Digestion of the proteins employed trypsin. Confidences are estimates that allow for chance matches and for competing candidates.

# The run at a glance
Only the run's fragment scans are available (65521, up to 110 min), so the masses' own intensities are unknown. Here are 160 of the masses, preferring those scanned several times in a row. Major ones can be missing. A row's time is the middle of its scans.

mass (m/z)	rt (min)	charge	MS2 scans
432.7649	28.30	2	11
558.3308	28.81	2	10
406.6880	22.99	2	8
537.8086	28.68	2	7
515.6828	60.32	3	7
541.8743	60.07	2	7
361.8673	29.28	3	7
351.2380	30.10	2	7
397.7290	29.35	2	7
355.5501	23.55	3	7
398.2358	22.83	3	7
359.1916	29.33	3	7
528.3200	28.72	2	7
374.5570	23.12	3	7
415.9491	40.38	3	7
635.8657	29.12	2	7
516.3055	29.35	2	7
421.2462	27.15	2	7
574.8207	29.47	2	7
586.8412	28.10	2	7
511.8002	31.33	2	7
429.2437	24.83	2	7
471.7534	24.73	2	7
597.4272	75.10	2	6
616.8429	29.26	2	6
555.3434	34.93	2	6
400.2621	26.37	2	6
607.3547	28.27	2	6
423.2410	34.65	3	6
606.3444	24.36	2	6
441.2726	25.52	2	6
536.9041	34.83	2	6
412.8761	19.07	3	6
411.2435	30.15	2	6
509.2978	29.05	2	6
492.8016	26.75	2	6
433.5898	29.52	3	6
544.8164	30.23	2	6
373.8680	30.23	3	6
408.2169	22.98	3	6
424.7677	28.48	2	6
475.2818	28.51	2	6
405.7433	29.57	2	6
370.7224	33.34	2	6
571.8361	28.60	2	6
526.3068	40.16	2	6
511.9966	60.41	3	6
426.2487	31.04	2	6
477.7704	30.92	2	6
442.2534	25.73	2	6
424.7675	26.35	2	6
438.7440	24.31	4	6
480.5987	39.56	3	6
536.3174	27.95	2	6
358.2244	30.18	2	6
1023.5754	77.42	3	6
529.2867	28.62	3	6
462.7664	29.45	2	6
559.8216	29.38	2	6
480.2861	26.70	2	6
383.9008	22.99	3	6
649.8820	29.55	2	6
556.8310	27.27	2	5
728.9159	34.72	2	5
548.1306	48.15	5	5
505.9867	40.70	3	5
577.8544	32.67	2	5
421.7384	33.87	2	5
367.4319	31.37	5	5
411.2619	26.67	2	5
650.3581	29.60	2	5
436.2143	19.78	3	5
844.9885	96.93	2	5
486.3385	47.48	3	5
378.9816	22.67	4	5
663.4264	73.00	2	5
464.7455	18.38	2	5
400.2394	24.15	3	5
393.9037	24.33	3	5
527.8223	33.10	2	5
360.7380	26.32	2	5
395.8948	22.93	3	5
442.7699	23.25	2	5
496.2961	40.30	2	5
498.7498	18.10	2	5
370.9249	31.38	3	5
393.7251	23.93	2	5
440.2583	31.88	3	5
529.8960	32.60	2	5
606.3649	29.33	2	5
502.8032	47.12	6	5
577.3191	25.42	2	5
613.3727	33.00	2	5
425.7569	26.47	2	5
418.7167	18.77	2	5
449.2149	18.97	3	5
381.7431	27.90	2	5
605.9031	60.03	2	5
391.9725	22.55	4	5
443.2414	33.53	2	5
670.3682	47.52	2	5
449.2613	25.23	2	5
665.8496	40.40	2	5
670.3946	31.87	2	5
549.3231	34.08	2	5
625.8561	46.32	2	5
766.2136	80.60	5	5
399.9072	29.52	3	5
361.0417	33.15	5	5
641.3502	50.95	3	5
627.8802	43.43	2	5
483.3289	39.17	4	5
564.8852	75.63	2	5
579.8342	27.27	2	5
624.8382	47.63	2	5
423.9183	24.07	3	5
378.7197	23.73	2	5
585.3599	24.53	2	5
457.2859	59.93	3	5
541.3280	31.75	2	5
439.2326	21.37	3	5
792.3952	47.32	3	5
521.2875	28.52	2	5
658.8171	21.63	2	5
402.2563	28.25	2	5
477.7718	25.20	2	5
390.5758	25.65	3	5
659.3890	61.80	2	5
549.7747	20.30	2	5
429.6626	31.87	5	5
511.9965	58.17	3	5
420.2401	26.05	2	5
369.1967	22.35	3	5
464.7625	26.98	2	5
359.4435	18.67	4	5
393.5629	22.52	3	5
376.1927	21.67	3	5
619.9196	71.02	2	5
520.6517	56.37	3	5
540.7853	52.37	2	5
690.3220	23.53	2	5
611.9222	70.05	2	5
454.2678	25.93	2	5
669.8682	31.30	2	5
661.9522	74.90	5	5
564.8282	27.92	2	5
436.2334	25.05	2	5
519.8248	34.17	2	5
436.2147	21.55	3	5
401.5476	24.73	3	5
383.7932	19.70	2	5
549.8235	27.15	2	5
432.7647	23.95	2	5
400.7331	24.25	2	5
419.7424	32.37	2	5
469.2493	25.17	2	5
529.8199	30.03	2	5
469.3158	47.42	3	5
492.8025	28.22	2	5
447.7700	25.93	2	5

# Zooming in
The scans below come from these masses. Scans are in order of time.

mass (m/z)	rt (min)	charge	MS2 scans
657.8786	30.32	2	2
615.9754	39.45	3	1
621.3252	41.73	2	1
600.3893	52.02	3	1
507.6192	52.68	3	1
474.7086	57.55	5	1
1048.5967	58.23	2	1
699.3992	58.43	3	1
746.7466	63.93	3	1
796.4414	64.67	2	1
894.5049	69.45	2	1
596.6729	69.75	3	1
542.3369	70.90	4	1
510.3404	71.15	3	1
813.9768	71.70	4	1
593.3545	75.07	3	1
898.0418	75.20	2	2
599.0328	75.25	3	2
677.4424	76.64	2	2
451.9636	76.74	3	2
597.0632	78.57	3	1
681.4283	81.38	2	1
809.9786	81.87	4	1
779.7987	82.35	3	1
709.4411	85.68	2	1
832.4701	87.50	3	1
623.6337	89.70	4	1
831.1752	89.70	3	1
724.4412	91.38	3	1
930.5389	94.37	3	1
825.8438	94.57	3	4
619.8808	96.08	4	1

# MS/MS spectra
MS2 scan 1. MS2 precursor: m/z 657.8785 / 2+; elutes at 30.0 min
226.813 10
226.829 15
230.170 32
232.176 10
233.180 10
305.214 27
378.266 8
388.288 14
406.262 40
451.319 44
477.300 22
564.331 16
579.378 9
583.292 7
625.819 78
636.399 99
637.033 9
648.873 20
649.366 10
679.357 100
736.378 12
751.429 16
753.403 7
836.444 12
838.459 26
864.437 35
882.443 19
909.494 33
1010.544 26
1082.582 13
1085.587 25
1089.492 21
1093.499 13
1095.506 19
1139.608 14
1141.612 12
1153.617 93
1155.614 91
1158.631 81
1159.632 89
Fragment matches:
  451.319 y1 +K[+304.2071]
  579.378 y2 +Q
  636.399 y3 +G
  751.429 y4 +D
  838.459 y5 +S
  909.494 y6 +A
  406.262 b1 +[+304.2071]-T
  477.300 b2 +A
  564.331 b3 +S
  679.357 b4 +D
  736.378 b5 +G
  864.437 b6 +Q
  378.266 a1
  836.444 a6
  648.873 p-H2O²⁺
  649.366 p-NH3²⁺
  305.214 tag ion
Possible sequences:
#1 [+304.2071]-TASDGQK[+304.2071] | confident, 99%

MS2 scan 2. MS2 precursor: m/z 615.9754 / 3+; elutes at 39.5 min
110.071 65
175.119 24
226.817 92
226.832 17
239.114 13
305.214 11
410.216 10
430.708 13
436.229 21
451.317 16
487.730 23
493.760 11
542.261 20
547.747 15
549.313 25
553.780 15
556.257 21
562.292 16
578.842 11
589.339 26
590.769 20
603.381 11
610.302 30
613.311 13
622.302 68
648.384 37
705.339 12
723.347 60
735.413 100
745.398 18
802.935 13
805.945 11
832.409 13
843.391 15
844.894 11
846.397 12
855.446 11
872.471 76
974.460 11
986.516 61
Fragment matches:
  175.119 y1 +R
  436.229 y3 +FN
  549.313 y4 +L
  648.384 y5 +V
  735.413 y6 +S
  872.471 y7 +H
  986.516 y8 +N
  493.760 y8²⁺
  562.292 y9²⁺ +H
  622.302 b3 +[+304.2071]-SDD
  723.347 b4 +T
  430.708 b5²⁺ +H
  974.460 b6 +N
  487.730 b6²⁺
  556.257 b7²⁺ +H
  855.446 y7-NH3
  553.780 y9-NH3²⁺
  705.339 b4-H2O
  547.747 b7-NH3²⁺
  590.769 b8-H2O²⁺
  610.302 p-NH3³⁺
  239.114 internal TH
  110.071 Imm-H
  305.214 tag ion
Possible sequences:
#1 [+304.2071]-SDDTHNHSVLFNR | confident, 99%

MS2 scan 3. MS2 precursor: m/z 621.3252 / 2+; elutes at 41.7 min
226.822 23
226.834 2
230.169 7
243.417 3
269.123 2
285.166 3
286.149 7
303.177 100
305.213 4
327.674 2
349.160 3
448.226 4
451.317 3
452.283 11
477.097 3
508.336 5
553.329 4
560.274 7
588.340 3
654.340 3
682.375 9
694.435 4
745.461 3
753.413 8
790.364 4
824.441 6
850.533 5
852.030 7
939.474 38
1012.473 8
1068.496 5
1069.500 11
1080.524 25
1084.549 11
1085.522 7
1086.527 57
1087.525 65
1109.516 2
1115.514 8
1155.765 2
Fragment matches:
  303.177 y2 +QR
  560.274 y5 +AAD
  790.364 y7 +TQ[+0.9840]
  452.283 b1 +[+304.2071]-F
  553.329 b2 +T
  682.375 b3 +Q[+0.9840]
  753.413 b4 +A
  824.441 b5 +A
  939.474 b6 +D
  285.166 y2-H2O
  286.149 y2-NH3
  305.213 tag ion
Possible sequences:
#1 [+304.2071]-FTQ[+0.9840]AADQR | confident, 99%

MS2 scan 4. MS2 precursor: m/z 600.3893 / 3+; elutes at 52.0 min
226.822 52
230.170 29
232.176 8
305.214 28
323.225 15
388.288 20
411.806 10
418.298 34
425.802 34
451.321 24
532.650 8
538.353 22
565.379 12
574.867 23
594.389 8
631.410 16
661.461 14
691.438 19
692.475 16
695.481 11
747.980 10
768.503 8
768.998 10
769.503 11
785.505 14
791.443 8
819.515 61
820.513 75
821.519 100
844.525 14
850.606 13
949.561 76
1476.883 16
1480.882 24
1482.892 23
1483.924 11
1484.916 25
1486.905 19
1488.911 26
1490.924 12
Fragment matches:
  538.353 y2 +K[+304.2071]S
  949.561 y6
  691.438 y7²⁺ +K[+304.2071]
  418.298 b1 +[+304.2071]-L
  850.606 b2 +K[+304.2071]
  425.802 b2²⁺
  574.867 b5²⁺ +PSN
  631.410 b6²⁺ +I
  594.389 p-H2O³⁺
  844.525 internal PSNIK[+304.2071]
  305.214 tag ion
Possible sequences:
#1 [+304.2071]-LK[+304.2071]PSNIK[+304.2071]S | possible, 55%

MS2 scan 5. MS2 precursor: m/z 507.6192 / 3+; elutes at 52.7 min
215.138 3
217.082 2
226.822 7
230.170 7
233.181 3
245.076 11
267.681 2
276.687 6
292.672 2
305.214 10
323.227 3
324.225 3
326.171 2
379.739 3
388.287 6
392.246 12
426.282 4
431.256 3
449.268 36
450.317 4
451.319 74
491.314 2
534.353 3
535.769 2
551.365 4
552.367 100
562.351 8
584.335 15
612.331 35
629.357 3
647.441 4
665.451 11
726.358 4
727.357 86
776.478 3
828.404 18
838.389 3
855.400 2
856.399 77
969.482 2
Fragment matches:
  451.319 y1 +K[+304.2071]
  552.367 y2 +T
  276.687 y2²⁺
  665.451 y3 +L
  392.246 b1 +[+304.2071]-S
  449.268 b2 +G
  612.331 b3 +Y
  727.357 b4 +D
  856.399 b5 +E
  969.482 b6 +L
  534.353 y2-H2O
  267.681 y2-H2O²⁺
  647.441 y3-H2O
  324.225 y3-H2O²⁺
  776.478 y4-H2O
  431.256 b2-H2O
  838.389 b5-H2O
  584.335 a3
  828.404 a5
  215.138 internal LT
  217.082 internal DE-CO
  245.076 internal DE
  305.214 tag ion
Possible sequences:
#1 [+304.2071]-SGYDELTK[+304.2071] | confident, 99%

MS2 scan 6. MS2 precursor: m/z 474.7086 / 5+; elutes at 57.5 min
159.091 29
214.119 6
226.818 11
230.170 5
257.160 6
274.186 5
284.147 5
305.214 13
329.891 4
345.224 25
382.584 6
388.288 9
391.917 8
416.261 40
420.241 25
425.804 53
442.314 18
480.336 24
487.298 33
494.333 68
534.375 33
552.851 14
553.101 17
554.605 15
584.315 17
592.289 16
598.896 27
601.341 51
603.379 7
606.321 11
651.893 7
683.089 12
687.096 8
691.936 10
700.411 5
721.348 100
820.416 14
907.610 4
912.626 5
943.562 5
Fragment matches:
  442.314 y2²⁺ +K[+304.2071]K[+304.2071]
  534.375 y4²⁺ +AI
  598.896 y5²⁺ +E
  691.936 y6²⁺ +W
  425.804 b2²⁺ +[+304.2071]-LK[+304.2071]
  494.333 b3²⁺ +H
  329.891 b3³⁺
  391.917 b4³⁺ +W
  651.893 b5²⁺ +E
  159.091 Imm-W
  305.214 tag ion
Possible sequences:
#1 [+304.2071]-LK[+304.2071]HWEAIK[+304.2071]K[+304.2071] | probable, 95%
Likely interfering peptide: [+304.2071]-DWDVNAAAVR [z=3] - y2 274.186, y3 345.224, y4 416.261, y5 487.298, y6 601.341, b2 606.321, y7 700.411, b3 721.348, b4 820.416

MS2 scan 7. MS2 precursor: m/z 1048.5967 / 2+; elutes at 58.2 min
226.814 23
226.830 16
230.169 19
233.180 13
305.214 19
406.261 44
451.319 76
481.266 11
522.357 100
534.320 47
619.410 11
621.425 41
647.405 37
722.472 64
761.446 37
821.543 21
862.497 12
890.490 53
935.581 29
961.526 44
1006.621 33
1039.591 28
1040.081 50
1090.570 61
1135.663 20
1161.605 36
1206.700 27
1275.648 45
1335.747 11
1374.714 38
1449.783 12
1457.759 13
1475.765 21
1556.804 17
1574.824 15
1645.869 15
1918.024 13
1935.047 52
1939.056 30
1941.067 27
Fragment matches:
  451.319 y1 +K[+304.2071]
  522.357 y2 +A
  621.425 y3 +V
  722.472 y4 +T
  821.543 y5 +V
  935.581 y6 +N
  1006.621 y7 +A
  1135.663 y8 +E
  1206.700 y9 +A
  1335.747 y10 +E
  1449.783 y11 +N
  406.261 b1 +[+304.2071]-T
  534.320 b2 +Q
  647.405 b3 +L
  761.446 b4 +N
  890.490 b5 +E
  961.526 b6 +A
  1090.570 b7 +E
  1161.605 b8 +A
  1275.648 b9 +N
  1374.714 b10 +V
  1475.765 b11 +T
  1574.824 b12 +V
  1645.869 b13 +A
  1457.759 b11-H2O
  619.410 a3
  862.497 a5
  1039.591 p-H2O²⁺
  1040.081 p-NH3²⁺
  305.214 tag ion
Possible sequences:
#1 [+304.2071]-TQLNEAEANVTVAK[+304.2071] | confident, 99%

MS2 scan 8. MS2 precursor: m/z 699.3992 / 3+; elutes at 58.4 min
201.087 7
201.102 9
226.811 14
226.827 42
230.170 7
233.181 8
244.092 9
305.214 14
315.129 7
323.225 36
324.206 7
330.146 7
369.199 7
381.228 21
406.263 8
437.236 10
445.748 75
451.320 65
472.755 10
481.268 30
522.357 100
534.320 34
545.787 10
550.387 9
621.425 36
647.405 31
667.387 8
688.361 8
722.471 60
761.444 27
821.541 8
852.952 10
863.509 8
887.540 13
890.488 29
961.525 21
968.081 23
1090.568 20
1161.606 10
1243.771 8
Same neutral mass as scan 7, at another charge and at about the same time. Recurring here: scan 7's b6, b7, b8, y1, y2, y3, y4 and y5.
Fragment matches:
  451.320 y1 +K[+304.2071]
  522.357 y2 +A
  621.425 y3 +V
  722.471 y4 +T
  821.541 y5 +V
  406.263 b1 +[+304.2071]-T
  534.320 b2 +Q
  647.405 b3 +L
  761.444 b4 +N
  890.488 b5 +E
  961.525 b6 +A
  1090.568 b7 +E
  1161.606 b8 +A
  201.087 internal EA
  244.092 internal NE
  315.129 internal NEA
  305.214 tag ion
Possible sequences:
#1 [+304.2071]-TQLNEAEANVTVAK[+304.2071] | confident, 99%

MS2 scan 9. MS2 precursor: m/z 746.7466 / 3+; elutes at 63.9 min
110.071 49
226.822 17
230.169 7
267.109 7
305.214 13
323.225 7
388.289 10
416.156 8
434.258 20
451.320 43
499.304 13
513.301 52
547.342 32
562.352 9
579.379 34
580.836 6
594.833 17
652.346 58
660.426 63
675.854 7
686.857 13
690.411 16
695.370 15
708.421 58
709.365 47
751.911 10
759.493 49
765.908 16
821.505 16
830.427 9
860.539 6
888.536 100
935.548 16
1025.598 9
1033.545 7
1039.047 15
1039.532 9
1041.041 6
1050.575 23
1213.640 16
Fragment matches:
  451.320 y1 +K[+304.2071]
  579.379 y2 +Q
  708.421 y3 +E
  821.505 y4 +I
  935.548 y5 +N
  1050.575 y6 +D
  1213.640 y7 +Y
  675.854 y8²⁺ +H
  434.258 b1 +[+304.2071]-E
  547.342 b2 +I
  660.426 b3 +L
  759.493 b4 +V
  888.536 b5 +E
  1025.598 b6 +H
  513.301 b6²⁺
  594.833 b7²⁺ +Y
  652.346 b8²⁺ +D
  709.365 b9²⁺ +N
  765.908 b10²⁺ +I
  830.427 b11²⁺ +E
  562.352 y2-NH3
  690.411 y3-H2O
  1033.545 y6-NH3
  860.539 a5
  267.109 internal EH
  416.156 internal HYD
  110.071 Imm-H
  305.214 tag ion
Possible sequences:
#1 [+304.2071]-EILVEHYDNIEQK[+304.2071] | confident, 99%

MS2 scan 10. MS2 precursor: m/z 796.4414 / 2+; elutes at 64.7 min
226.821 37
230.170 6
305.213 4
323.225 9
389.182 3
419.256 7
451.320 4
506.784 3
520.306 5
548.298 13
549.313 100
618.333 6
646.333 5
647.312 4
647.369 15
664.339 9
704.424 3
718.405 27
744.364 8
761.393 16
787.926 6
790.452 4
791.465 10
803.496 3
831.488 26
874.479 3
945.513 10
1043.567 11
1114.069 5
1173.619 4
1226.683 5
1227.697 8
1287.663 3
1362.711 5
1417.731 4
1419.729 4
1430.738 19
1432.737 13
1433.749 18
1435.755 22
Fragment matches:
  549.313 y5
  664.339 y6 +N[+0.9840]
  761.393 y7 +P
  874.479 y8 +L
  945.513 y9 +A
  1173.619 y11 +EV
  419.256 b1 +[+304.2071]-N
  548.298 b2 +E
  647.369 b3 +V
  718.405 b4 +A
  831.488 b5 +L
  1043.567 b7 +PN[+0.9840]
  647.312 y6-NH3
  744.364 y7-NH3
  520.306 a2
  803.496 a5
  787.926 p-NH3²⁺
  305.213 tag ion
Possible sequences:
#1 [+304.2071]-NEVALPN[+0.9840]GFVAR | confident, 99%

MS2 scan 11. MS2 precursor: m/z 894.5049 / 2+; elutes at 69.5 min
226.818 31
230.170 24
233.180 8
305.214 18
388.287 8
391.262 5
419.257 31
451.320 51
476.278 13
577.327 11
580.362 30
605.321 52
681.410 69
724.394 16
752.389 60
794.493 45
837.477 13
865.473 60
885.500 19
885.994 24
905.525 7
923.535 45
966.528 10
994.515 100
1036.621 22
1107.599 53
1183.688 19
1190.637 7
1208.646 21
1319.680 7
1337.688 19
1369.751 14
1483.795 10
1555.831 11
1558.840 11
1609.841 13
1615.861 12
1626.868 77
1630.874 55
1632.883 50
Fragment matches:
  451.320 y1 +K[+304.2071]
  580.362 y2 +E
  681.410 y3 +T
  794.493 y4 +I
  923.535 y5 +E
  1036.621 y6 +I
  1183.688 y7 +F
  1369.751 y9 +GE
  419.257 b1 +[+304.2071]-N
  476.278 b2 +G
  605.321 b3 +E
  752.389 b4 +F
  865.473 b5 +I
  994.515 b6 +E
  1107.599 b7 +I
  1208.646 b8 +T
  1337.688 b9 +E
  905.525 y5-H2O
  1190.637 b8-H2O
  1319.680 b9-H2O
  391.262 a1
  577.327 a3
  724.394 a4
  837.477 a5
  885.500 p-H2O²⁺
  885.994 p-NH3²⁺
  305.214 tag ion
Possible sequences:
#1 [+304.2071]-NGEFIEITEK[+304.2071] | confident, 99%

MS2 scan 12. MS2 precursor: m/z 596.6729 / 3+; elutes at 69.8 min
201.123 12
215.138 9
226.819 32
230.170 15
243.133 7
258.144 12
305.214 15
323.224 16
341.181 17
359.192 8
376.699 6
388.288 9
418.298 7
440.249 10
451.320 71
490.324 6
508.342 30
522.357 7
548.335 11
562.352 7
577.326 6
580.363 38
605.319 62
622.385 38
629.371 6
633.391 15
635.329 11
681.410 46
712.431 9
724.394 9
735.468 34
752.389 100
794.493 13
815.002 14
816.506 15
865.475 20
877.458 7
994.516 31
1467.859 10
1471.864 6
Same neutral mass as scan 11, in a different charge state and at about the same time. The peaks in common include that scan's b3, b4, b5, b6, y1, y2, y3 and y4.
Fragment matches:
  451.320 y1 +K[+304.2071]
  580.363 y2 +E
  681.410 y3 +T
  794.493 y4 +I
  605.319 b3 +[+304.2071]-NGE
  752.389 b4 +F
  865.475 b5 +I
  994.516 b6 +E
  562.352 y2-H2O
  577.326 a3
  724.394 a4
  215.138 internal IT
  243.133 internal IE
  305.214 tag ion
Possible sequences:
#1 [+304.2071]-NGEFIEITEK[+304.2071] | confident, 99%

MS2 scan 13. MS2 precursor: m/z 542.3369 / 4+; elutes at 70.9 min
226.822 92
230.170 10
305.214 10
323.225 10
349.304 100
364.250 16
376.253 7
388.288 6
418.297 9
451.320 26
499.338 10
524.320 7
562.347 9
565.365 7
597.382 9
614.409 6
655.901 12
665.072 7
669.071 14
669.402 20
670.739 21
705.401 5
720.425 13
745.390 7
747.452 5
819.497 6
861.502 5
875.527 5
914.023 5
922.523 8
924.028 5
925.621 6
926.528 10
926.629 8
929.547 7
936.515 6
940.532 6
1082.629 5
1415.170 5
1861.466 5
Fragment matches:
  614.409 y5
  364.250 y6²⁺ +I
  1082.629 y9 +PEE
  418.297 b1 +[+304.2071]-L
  565.365 b2 +F
  499.338 b3²⁺ +K[+304.2071]
  655.901 b6²⁺ +SPE
  720.425 b7²⁺ +E
  597.382 y5-NH3
  305.214 tag ion
Possible sequences:
#1 [+304.2071]-LFK[+304.2071]SPEEIAVLRR | confident, 99%

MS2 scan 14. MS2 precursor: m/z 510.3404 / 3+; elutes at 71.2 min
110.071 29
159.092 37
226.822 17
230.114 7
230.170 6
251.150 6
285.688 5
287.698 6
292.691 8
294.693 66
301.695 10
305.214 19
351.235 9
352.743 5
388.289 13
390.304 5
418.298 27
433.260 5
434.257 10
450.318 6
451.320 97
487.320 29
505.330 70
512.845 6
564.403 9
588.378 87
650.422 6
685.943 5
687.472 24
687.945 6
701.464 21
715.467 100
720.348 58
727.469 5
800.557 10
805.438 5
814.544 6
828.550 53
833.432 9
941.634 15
Fragment matches:
  451.320 y1 +K[+304.2071]
  588.378 y2 +H
  294.693 y2²⁺
  701.464 y3 +I
  351.235 y3²⁺
  814.544 y4 +L
  512.845 y6²⁺ +PL
  418.298 b1 +[+304.2071]-L
  505.330 b2 +S
  715.467 b4 +PL
  828.550 b5 +L
  941.634 b6 +I
  487.320 b2-H2O
  390.304 a1
  687.472 a4
  800.557 a5
  251.150 internal IH
  110.071 Imm-H
  305.214 tag ion
Possible sequences:
#1 [+304.2071]-LSPLLIHK[+304.2071] | likely, 75%
#2 [+304.2071]-ISPLLIHK[+304.2071] | unlikely, 25%
I/L variants: identical fragment masses.

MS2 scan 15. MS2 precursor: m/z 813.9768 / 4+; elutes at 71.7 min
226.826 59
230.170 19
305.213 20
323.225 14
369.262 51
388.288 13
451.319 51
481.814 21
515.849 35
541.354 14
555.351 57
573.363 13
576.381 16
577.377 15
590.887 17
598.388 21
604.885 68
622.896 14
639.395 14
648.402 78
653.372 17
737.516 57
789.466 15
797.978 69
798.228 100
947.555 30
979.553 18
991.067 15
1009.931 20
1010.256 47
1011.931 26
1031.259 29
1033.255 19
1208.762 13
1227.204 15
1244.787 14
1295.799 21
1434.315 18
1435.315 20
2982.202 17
Fragment matches:
  451.319 y1 +K[+304.2071]
  598.388 y2 +F
  515.849 y3²⁺ +K[+304.2071]
  573.363 y4²⁺ +D
  1244.787 y5 +V
  622.896 y5²⁺
  979.553 y12²⁺
  653.372 y12³⁺
  737.516 b1 +[+304.2071]-K[+304.2071]
  369.262 b1²⁺
  481.814 b3²⁺ +PQ
  555.351 b4²⁺ +F
  1208.762 b5 +V
  604.885 b5²⁺
  1295.799 b6 +S
  648.402 b6²⁺
  789.466 b9²⁺ +PGQ
  947.555 y12-CH4SO²⁺
  639.395 b6-H2O²⁺
  797.978 p-CH4SO⁴⁺
  305.213 tag ion
  798.228 p-CH4SO⁴⁺ M+1
Possible sequences:
#1 [+304.2071]-K[+304.2071]PQFVSPGQM[+15.9949]GNIVDK[+304.2071]FK[+304.2071] | confident, 99%

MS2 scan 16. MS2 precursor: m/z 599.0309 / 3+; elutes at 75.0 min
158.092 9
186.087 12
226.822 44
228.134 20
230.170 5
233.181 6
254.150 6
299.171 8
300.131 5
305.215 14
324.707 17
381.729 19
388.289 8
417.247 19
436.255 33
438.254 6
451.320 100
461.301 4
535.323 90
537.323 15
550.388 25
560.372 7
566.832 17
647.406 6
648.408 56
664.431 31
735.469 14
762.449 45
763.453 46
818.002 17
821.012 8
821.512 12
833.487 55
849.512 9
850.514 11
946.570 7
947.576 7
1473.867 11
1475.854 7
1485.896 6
Fragment matches:
  451.320 y1 +K[+304.2071]
  550.388 y2 +V
  664.431 y3 +N
  735.469 y4 +A
  849.512 y5 +N
  436.255 b1 +[+304.2071]-M
  535.323 b2 +V
  648.408 b3 +I
  762.449 b4 +N
  833.487 b5 +A
  946.570 b6 +L
  647.406 y3-NH3
  158.092 internal NA-CO
  186.087 internal NA
  228.134 internal IN
  299.171 internal INA
  300.131 internal NAN
  305.215 tag ion
  947.576 b6 M+1
Possible sequences:
#1 [+304.2071]-MVINALNANVK[+304.2071] | confident, 99%

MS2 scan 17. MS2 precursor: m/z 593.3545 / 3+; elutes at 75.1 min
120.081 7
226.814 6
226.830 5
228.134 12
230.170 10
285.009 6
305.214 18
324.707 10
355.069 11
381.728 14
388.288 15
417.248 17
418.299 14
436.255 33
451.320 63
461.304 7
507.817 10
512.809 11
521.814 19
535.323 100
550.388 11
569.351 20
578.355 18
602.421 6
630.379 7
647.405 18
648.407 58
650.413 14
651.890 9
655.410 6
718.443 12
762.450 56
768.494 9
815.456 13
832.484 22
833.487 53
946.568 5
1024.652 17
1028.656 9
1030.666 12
Compared with scan 16, the neutral mass is about 17.03 Da lighter. Shared peaks include that scan's b1, b2, b3, b4, b5, b6, y1 and y2. Shifted by that mass: scan 16's y3 to 647.405, y4 to 718.443, y5 to 832.484.
Fragment matches:
  451.320 y1 +K[+304.2071]
  550.388 y2 +V
  647.405 y3 +N[-17.0265]
  718.443 y4 +A
  832.484 y5 +N
  436.255 b1 +[+304.2071]-M
  535.323 b2 +V
  648.407 b3 +I
  762.450 b4 +N
  833.487 b5 +A
  946.568 b6 +L
  630.379 y3-NH3
  815.456 y5-NH3
  228.134 internal IN
  305.214 tag ion
Possible sequences:
#1 [+304.2071]-MVINALNAN[-17.0265]VK[+304.2071] | likely, 75%

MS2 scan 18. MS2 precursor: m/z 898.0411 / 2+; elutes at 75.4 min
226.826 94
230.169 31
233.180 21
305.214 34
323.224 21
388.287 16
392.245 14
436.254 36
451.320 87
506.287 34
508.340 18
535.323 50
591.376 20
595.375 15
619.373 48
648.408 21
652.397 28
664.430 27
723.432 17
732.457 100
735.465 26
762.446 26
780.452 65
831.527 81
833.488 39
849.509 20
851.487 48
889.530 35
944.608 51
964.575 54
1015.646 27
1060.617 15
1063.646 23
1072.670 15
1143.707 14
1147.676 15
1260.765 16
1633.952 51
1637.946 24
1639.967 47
The same neutral mass as scan 16, at another charge and at about the same time. Recurring here: that scan's b2, b3, b4, b5, y1, y3, y4 and y5.
Fragment matches:
  451.320 y1 +K[+304.2071]
  664.430 y3 +NV
  735.465 y4 +A
  849.509 y5 +N
  1147.676 y8 +NAL
  1260.765 y9 +I
  436.254 b1 +[+304.2071]-M
  535.323 b2 +V
  648.408 b3 +I
  762.446 b4 +N
  833.488 b5 +A
  1060.617 b7 +LN
  889.530 p-NH3²⁺
  305.214 tag ion
Possible sequences:
#1 [+304.2071]-MVINALNANVK[+304.2071] | confident, 99%
Likely interfering peptide: [+304.2071]-SNLLVLAGAGSGK[+304.2071] [z=2] - b2 506.287, y2 508.340, y3 595.375, b3 619.373, y4 652.397, y5 723.432, b4 732.457, y6 780.452, b5 831.527, y7 851.487, b6 944.608, y8 964.575, b7 1015.646, y9 1063.646, b8 1072.670, b9 1143.707

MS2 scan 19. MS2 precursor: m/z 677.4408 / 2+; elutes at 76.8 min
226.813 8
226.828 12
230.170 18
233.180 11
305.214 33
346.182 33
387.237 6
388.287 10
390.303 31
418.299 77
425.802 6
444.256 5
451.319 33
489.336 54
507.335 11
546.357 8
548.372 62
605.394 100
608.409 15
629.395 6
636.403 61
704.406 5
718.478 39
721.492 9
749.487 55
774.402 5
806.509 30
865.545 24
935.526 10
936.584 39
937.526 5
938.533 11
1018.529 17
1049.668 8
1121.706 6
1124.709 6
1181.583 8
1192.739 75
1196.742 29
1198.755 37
Fragment matches:
  451.319 y1 +K[+304.2071]
  548.372 y2 +P
  605.394 y3 +G
  718.478 y4 +L
  865.545 y5 +F
  936.584 y6 +A
  418.299 b1 +[+304.2071]-I
  489.336 b2 +A
  636.403 b3 +F
  749.487 b4 +L
  806.509 b5 +G
  390.303 a1
  608.409 a3
  721.492 a4
  305.214 tag ion
Possible sequences:
#1 [+304.2071]-IAFLGPK[+304.2071] | confident, 99%

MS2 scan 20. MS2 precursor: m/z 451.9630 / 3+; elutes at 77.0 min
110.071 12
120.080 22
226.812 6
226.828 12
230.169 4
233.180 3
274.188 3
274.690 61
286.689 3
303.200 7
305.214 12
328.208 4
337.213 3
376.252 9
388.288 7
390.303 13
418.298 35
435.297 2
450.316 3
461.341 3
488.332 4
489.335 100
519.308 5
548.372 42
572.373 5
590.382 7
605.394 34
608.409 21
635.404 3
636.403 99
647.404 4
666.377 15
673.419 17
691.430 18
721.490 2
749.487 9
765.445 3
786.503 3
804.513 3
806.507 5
The same neutral mass as scan 19, at another charge and at about the same time. The peaks in common include that scan's b1, b2, b3, b4, b5, y2 and y3.
Fragment matches:
  548.372 y2 +PK[+304.2071]
  274.690 y2²⁺
  605.394 y3 +G
  303.200 y3²⁺
  418.298 b1 +[+304.2071]-I
  489.335 b2 +A
  636.403 b3 +F
  749.487 b4 +L
  806.507 b5 +G
  390.303 a1
  461.341 a2
  608.409 a3
  721.490 a4
  120.080 Imm-F
  305.214 tag ion
Possible sequences:
#1 [+304.2071]-IAFLGPK[+304.2071] | probable, 90%

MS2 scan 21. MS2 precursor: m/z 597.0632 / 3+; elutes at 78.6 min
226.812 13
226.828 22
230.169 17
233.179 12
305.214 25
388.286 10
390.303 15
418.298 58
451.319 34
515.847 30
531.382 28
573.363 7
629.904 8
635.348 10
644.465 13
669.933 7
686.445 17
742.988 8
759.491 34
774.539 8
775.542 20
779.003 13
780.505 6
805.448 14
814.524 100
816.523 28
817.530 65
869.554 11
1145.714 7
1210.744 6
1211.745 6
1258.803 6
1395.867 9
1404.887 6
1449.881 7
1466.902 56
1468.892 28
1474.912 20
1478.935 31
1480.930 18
Fragment matches:
  451.319 y1 +K[+304.2071]
  515.847 y3²⁺ +FK[+304.2071]
  1145.714 y4 +D
  573.363 y4²⁺
  1258.803 y5 +I
  629.904 y5²⁺
  686.445 y6²⁺ +I
  418.298 b1 +[+304.2071]-L
  531.382 b2 +I
  644.465 b3 +I
  759.491 b4 +D
  669.933 b6²⁺ +FK[+304.2071]
  390.303 a1
  305.214 tag ion
Possible sequences:
#1 [+304.2071]-LIIDFK[+304.2071]K[+304.2071] | confident, 99%

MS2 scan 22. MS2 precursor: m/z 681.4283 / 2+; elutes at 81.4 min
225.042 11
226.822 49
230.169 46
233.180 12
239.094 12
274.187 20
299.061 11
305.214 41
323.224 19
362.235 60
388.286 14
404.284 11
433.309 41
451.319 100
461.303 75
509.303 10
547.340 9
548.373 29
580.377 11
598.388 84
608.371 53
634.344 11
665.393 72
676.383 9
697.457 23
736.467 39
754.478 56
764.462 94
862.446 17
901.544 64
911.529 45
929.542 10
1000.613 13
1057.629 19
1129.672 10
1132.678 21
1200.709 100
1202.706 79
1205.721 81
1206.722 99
Fragment matches:
  451.319 y1 +K[+304.2071]
  598.388 y2 +F
  697.457 y3 +V
  754.478 y4 +G
  901.544 y5 +F
  1000.613 y6 +V
  362.235 b1 +[+304.2071]-G
  461.303 b2 +V
  608.371 b3 +F
  665.393 b4 +G
  764.462 b5 +V
  911.529 b6 +F
  736.467 y4-H2O
  433.309 a2
  580.377 a3
  305.214 tag ion
Possible sequences:
#1 [+304.2071]-GVFGVFK[+304.2071] | confident, 99%

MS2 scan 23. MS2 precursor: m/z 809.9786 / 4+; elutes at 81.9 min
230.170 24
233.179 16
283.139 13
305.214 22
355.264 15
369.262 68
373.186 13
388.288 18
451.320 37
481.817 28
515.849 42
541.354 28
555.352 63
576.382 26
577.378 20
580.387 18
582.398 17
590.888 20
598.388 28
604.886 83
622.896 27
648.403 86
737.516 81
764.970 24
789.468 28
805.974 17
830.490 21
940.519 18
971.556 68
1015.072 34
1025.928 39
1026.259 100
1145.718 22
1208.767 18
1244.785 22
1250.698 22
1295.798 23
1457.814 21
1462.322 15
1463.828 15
Compared with scan 15, this peptide measures about 15.99 Da lighter. Shared peaks include scan 15's b6, b6²⁺, b9²⁺, y1, y2, y3²⁺, y5 and y5²⁺. Moved by the same mass, divided by the ion's charge: scan 15's y12²⁺ to 971.556.
Fragment matches:
  451.320 y1 +K[+304.2071]
  598.388 y2 +F
  515.849 y3²⁺ +K[+304.2071]
  1145.718 y4 +D
  1244.785 y5 +V
  622.896 y5²⁺
  764.970 y8²⁺ +GNI
  830.490 y9²⁺ +M
  971.556 y12²⁺ +PGQ
  1015.072 y13²⁺ +S
  1250.698 y17²⁺
  737.516 b1 +[+304.2071]-K[+304.2071]
  369.262 b1²⁺
  481.817 b3²⁺ +PQ
  555.352 b4²⁺ +F
  1208.767 b5 +V
  604.886 b5²⁺
  1295.798 b6 +S
  648.403 b6²⁺
  789.468 b9²⁺ +PGQ
  940.519 b12²⁺ +MGN
  283.139 internal PGQ
  373.186 internal PQF
  305.214 tag ion
Possible sequences:
#1 [+304.2071]-K[+304.2071]PQFVSPGQMGNIVDK[+304.2071]FK[+304.2071] | confident, 99%

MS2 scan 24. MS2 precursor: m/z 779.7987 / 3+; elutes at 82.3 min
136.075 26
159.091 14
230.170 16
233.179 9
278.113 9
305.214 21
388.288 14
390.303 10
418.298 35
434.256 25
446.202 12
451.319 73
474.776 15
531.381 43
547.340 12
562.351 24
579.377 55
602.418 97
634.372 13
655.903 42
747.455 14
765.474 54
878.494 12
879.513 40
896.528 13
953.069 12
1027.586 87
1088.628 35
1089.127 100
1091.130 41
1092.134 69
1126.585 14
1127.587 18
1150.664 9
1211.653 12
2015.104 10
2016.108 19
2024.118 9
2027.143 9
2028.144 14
Fragment matches:
  1027.586 y10
  434.256 b1 +[+304.2071]-E
  547.340 b2 +I
  634.372 b3 +S
  747.455 b4 +L
  878.494 b5 +M
  655.903 b6²⁺ +K[+304.2071]
  305.214 tag ion
Possible sequences:
#1 [+304.2071]-EISLMK[+304.2071]PGSLLINASR | probable, 90%

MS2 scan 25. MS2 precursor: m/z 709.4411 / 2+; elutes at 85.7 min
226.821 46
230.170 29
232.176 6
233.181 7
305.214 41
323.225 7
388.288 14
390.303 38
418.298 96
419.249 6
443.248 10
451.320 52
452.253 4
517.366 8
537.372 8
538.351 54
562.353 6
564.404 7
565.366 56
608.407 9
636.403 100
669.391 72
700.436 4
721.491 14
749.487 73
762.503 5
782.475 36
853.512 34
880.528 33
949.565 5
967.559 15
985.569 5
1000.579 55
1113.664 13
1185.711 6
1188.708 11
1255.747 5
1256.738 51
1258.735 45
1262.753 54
Fragment matches:
  451.320 y1 +K[+304.2071]
  538.351 y2 +S
  669.391 y3 +M
  782.475 y4 +I
  853.512 y5 +A
  1000.579 y6 +F
  418.298 b1 +[+304.2071]-L
  565.366 b2 +F
  636.403 b3 +A
  749.487 b4 +I
  880.528 b5 +M
  967.559 b6 +S
  390.303 a1
  537.372 a2
  608.407 a3
  721.491 a4
  700.436 p-H2O²⁺
  305.214 tag ion
Possible sequences:
#1 [+304.2071]-LFAIMSK[+304.2071] | confident, 99%

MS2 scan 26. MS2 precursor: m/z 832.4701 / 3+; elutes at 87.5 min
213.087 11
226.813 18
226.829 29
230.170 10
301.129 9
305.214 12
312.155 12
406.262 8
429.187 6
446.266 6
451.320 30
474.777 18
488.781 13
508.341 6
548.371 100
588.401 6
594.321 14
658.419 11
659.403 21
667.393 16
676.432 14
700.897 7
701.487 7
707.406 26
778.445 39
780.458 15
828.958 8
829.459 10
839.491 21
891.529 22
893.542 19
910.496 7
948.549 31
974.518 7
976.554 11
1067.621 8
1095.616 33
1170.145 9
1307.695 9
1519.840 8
Fragment matches:
  451.320 y1 +K[+304.2071]
  548.371 y2 +P
  676.432 y3 +Q
  839.491 y4 +Y
  976.554 y5 +H
  488.781 y5²⁺
  700.897 y9²⁺
  406.262 b1 +[+304.2071]-T
  594.321 b3 +GM
  707.406 b4 +L
  778.445 b5 +A
  891.529 b6 +L
  948.549 b7 +G
  1095.616 b8 +F
  1307.695 b10 +PD
  1519.840 b12 +VL
  828.958 b13²⁺ +H
  910.496 b14²⁺ +Y
  974.518 b15²⁺ +Q
  658.419 y3-H2O
  659.403 y3-NH3
  1067.621 a8
  213.087 internal PD
  301.129 internal HY
  312.155 internal PDV
  429.187 internal HYQ
  305.214 tag ion
  829.459 b13²⁺ M+1
Possible sequences:
#1 [+304.2071]-TGMLALGFPDVLHYQPK[+304.2071] | confident, 99%

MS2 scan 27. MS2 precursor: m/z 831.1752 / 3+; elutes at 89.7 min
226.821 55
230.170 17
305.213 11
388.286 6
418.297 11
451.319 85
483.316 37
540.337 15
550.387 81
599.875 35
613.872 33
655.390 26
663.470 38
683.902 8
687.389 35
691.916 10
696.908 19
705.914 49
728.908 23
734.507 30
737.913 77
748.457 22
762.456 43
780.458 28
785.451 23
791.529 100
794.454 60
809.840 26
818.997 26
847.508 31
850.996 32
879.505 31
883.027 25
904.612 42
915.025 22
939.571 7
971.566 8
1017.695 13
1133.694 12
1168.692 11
Fragment matches:
  451.319 y1 +K[+304.2071]
  550.387 y2 +V
  663.470 y3 +I
  734.507 y4 +A
  791.529 y5 +G
  904.612 y6 +L
  1017.695 y7 +L
  418.297 b1 +[+304.2071]-L
  483.316 b3²⁺ +K[+304.2071]D
  540.337 b4²⁺ +N
  613.872 b5²⁺ +F
  687.389 b6²⁺ +M[+15.9949]
  737.913 b7²⁺ +T
  794.454 b8²⁺ +L
  850.996 b9²⁺ +L
  879.505 b10²⁺ +G
  915.025 b11²⁺ +A
  971.566 b12²⁺ +I
  728.908 b7-H2O²⁺
  785.451 b8-H2O²⁺
  809.840 p-CH4SO³⁺
  305.213 tag ion
Possible sequences:
#1 [+304.2071]-LK[+304.2071]DNFM[+15.9949]TLLGAIVK[+304.2071] | confident, 99%

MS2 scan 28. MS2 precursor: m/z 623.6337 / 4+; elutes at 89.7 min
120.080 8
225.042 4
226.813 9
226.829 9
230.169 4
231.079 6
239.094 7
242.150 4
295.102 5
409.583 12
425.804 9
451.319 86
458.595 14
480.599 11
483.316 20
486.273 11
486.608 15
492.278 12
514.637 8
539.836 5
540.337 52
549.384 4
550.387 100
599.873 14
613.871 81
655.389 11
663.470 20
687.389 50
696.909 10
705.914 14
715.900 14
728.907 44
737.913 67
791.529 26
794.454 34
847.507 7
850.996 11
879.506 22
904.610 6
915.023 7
Same neutral mass as scan 27, in a different charge state and at about the same time. Recurring here: that scan's b9²⁺, b10²⁺, b11²⁺, y1, y2, y3, y5 and y6.
Fragment matches:
  451.319 y1 +K[+304.2071]
  550.387 y2 +V
  663.470 y3 +I
  791.529 y5 +GA
  904.610 y6 +L
  425.804 b2²⁺ +[+304.2071]-LK[+304.2071]
  483.316 b3²⁺ +D
  540.337 b4²⁺ +N
  613.871 b5²⁺ +F
  687.389 b6²⁺ +M[+15.9949]
  737.913 b7²⁺ +T
  794.454 b8²⁺ +L
  850.996 b9²⁺ +L
  879.506 b10²⁺ +G
  915.023 b11²⁺ +A
  728.907 b7-H2O²⁺
  242.150 internal LGA
  120.080 Imm-F
Possible sequences:
#1 [+304.2071]-LK[+304.2071]DNFM[+15.9949]TLLGAIVK[+304.2071] | confident, 99%

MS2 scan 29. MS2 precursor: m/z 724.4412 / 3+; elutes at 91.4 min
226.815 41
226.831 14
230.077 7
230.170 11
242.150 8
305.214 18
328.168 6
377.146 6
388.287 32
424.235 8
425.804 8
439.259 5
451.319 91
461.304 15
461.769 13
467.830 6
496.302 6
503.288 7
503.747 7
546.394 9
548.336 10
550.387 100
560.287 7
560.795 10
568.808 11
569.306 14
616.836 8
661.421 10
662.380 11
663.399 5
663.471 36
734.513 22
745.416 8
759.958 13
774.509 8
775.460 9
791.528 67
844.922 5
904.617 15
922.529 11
Against scan 27, this peptide measures about 320.20 Da lighter. Recurring here: scan 27's y1, y2, y3, y4, y5 and y6.
Fragment matches:
  451.319 y1 +K[+304.2071]
  550.387 y2 +V
  663.471 y3 +I
  734.513 y4 +A
  791.528 y5 +G
  904.617 y6 +L
  546.394 b2 +LK[+304.2071]
  661.421 b3 +D
  775.460 b4 +N
  922.529 b5 +F
  461.769 b5²⁺
  774.509 y5-NH3
  568.808 b7-H2O²⁺
  569.306 b7-NH3²⁺
  230.077 internal DN
  242.150 internal LGA
  377.146 internal DNF
  548.336 internal K[+304.2071]D
  662.380 internal K[+304.2071]DN
  305.214 tag ion
Possible sequences:
#1 LK[+304.2071]DNFMTLLGAIVK[+304.2071] | confident, 99%

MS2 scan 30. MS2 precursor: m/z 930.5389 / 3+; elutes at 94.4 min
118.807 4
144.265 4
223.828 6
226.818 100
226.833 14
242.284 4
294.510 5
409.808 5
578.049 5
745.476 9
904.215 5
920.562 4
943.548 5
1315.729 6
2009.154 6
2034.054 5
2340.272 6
Fragment matches: no ion series assigned
Possible sequences: not identified

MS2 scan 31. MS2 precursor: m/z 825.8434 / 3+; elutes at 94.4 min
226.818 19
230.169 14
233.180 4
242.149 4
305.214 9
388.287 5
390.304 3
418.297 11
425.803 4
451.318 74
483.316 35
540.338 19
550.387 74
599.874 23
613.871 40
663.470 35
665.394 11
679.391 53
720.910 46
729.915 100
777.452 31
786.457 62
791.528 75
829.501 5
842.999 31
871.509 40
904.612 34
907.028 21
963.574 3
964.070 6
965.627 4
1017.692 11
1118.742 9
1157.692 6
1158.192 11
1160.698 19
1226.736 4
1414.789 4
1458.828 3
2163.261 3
Compared with scan 29, the neutral mass is about 304.21 Da heavier. Shared peaks include that scan's y1, y2, y3, y5 and y6. Moved by the same mass, divided by the ion's charge: scan 29's b3 to 965.627, b5 to 1226.736, b5²⁺ to 613.871.
Fragment matches:
  451.318 y1 +K[+304.2071]
  550.387 y2 +V
  663.470 y3 +I
  791.528 y5 +GA
  904.612 y6 +L
  1017.692 y7 +L
  1118.742 y8 +T
  418.297 b1 +[+304.2071]-L
  425.803 b2²⁺ +K[+304.2071]
  965.627 b3 +D
  483.316 b3²⁺
  540.338 b4²⁺ +N
  1226.736 b5 +F
  613.871 b5²⁺
  679.391 b6²⁺ +M
  1458.828 b7 +T
  729.915 b7²⁺
  786.457 b8²⁺ +L
  842.999 b9²⁺ +L
  871.509 b10²⁺ +G
  907.028 b11²⁺ +A
  963.574 b12²⁺ +I
  720.910 b7-H2O²⁺
  777.452 b8-H2O²⁺
  390.304 a1
  242.149 internal LGA
  305.214 tag ion
  964.070 b12²⁺ M+1
Possible sequences:
#1 [+304.2071]-LK[+304.2071]DNFMTLLGAIVK[+304.2071] | confident, 99%

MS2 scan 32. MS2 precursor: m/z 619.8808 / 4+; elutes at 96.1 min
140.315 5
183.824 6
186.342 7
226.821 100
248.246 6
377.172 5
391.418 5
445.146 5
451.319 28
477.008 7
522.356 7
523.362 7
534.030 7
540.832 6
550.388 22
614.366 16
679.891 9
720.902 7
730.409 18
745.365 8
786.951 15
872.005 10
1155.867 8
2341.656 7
Against scan 31, this peptide measures about 0.99 Da heavier. Shared peaks include that scan's y1 and y2. Shifted by that mass, divided by the ion's charge: that scan's b4²⁺ to 540.832, b5²⁺ to 614.366, b6²⁺ to 679.891, b7²⁺ to 730.409, b8²⁺ to 786.951.
Fragment matches:
  451.319 y1 +K[+304.2071]
  550.388 y2 +V
  540.832 b4²⁺
  614.366 b5²⁺ +F
  679.891 b6²⁺ +M
  730.409 b7²⁺ +T
  786.951 b8²⁺ +L
  872.005 b10²⁺ +LG
Possible sequences:
#1 [+304.2071]-LK[+304.2071]DN[+0.9840]FMTLLGAIVK[+304.2071] | probable, 95%

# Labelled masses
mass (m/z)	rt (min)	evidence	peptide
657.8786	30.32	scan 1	[+304.2071]-TASDGQK[+304.2071]
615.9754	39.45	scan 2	[+304.2071]-SDDTHNHSVLFNR
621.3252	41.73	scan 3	[+304.2071]-FTQ[+0.9840]AADQR
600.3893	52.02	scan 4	[+304.2071]-LK[+304.2071]PSNIK[+304.2071]S (uncertain)
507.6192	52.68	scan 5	[+304.2071]-SGYDELTK[+304.2071]
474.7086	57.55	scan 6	[+304.2071]-LK[+304.2071]HWEAIK[+304.2071]K[+304.2071]
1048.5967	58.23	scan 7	[+304.2071]-TQLNEAEANVTVAK[+304.2071]
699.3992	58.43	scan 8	[+304.2071]-TQLNEAEANVTVAK[+304.2071]
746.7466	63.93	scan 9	[+304.2071]-EILVEHYDNIEQK[+304.2071]
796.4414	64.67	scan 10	[+304.2071]-NEVALPN[+0.9840]GFVAR
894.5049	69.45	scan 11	[+304.2071]-NGEFIEITEK[+304.2071]
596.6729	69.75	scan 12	[+304.2071]-NGEFIEITEK[+304.2071]
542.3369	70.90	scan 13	[+304.2071]-LFK[+304.2071]SPEEIAVLRR
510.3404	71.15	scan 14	[+304.2071]-LSPLLIHK[+304.2071] (I or L uncertain)
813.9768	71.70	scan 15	[+304.2071]-K[+304.2071]PQFVSPGQM[+15.9949]GNIVDK[+304.2071]FK[+304.2071]
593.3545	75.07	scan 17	[+304.2071]-MVINALNAN[-17.0265]VK[+304.2071] (uncertain)
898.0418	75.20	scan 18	[+304.2071]-MVINALNANVK[+304.2071]
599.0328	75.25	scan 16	[+304.2071]-MVINALNANVK[+304.2071]
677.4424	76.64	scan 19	[+304.2071]-IAFLGPK[+304.2071]
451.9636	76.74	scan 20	[+304.2071]-IAFLGPK[+304.2071]
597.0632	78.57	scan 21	[+304.2071]-LIIDFK[+304.2071]K[+304.2071]
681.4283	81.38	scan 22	[+304.2071]-GVFGVFK[+304.2071]
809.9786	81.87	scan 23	[+304.2071]-K[+304.2071]PQFVSPGQMGNIVDK[+304.2071]FK[+304.2071]
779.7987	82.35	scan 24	[+304.2071]-EISLMK[+304.2071]PGSLLINASR
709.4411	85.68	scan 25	[+304.2071]-LFAIMSK[+304.2071]
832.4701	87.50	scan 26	[+304.2071]-TGMLALGFPDVLHYQPK[+304.2071]
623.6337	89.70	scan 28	[+304.2071]-LK[+304.2071]DNFM[+15.9949]TLLGAIVK[+304.2071]
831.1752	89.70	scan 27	[+304.2071]-LK[+304.2071]DNFM[+15.9949]TLLGAIVK[+304.2071]
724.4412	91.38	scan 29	LK[+304.2071]DNFMTLLGAIVK[+304.2071]
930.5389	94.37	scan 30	no label
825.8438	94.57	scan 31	[+304.2071]-LK[+304.2071]DNFMTLLGAIVK[+304.2071]
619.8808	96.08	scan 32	[+304.2071]-LK[+304.2071]DN[+0.9840]FMTLLGAIVK[+304.2071]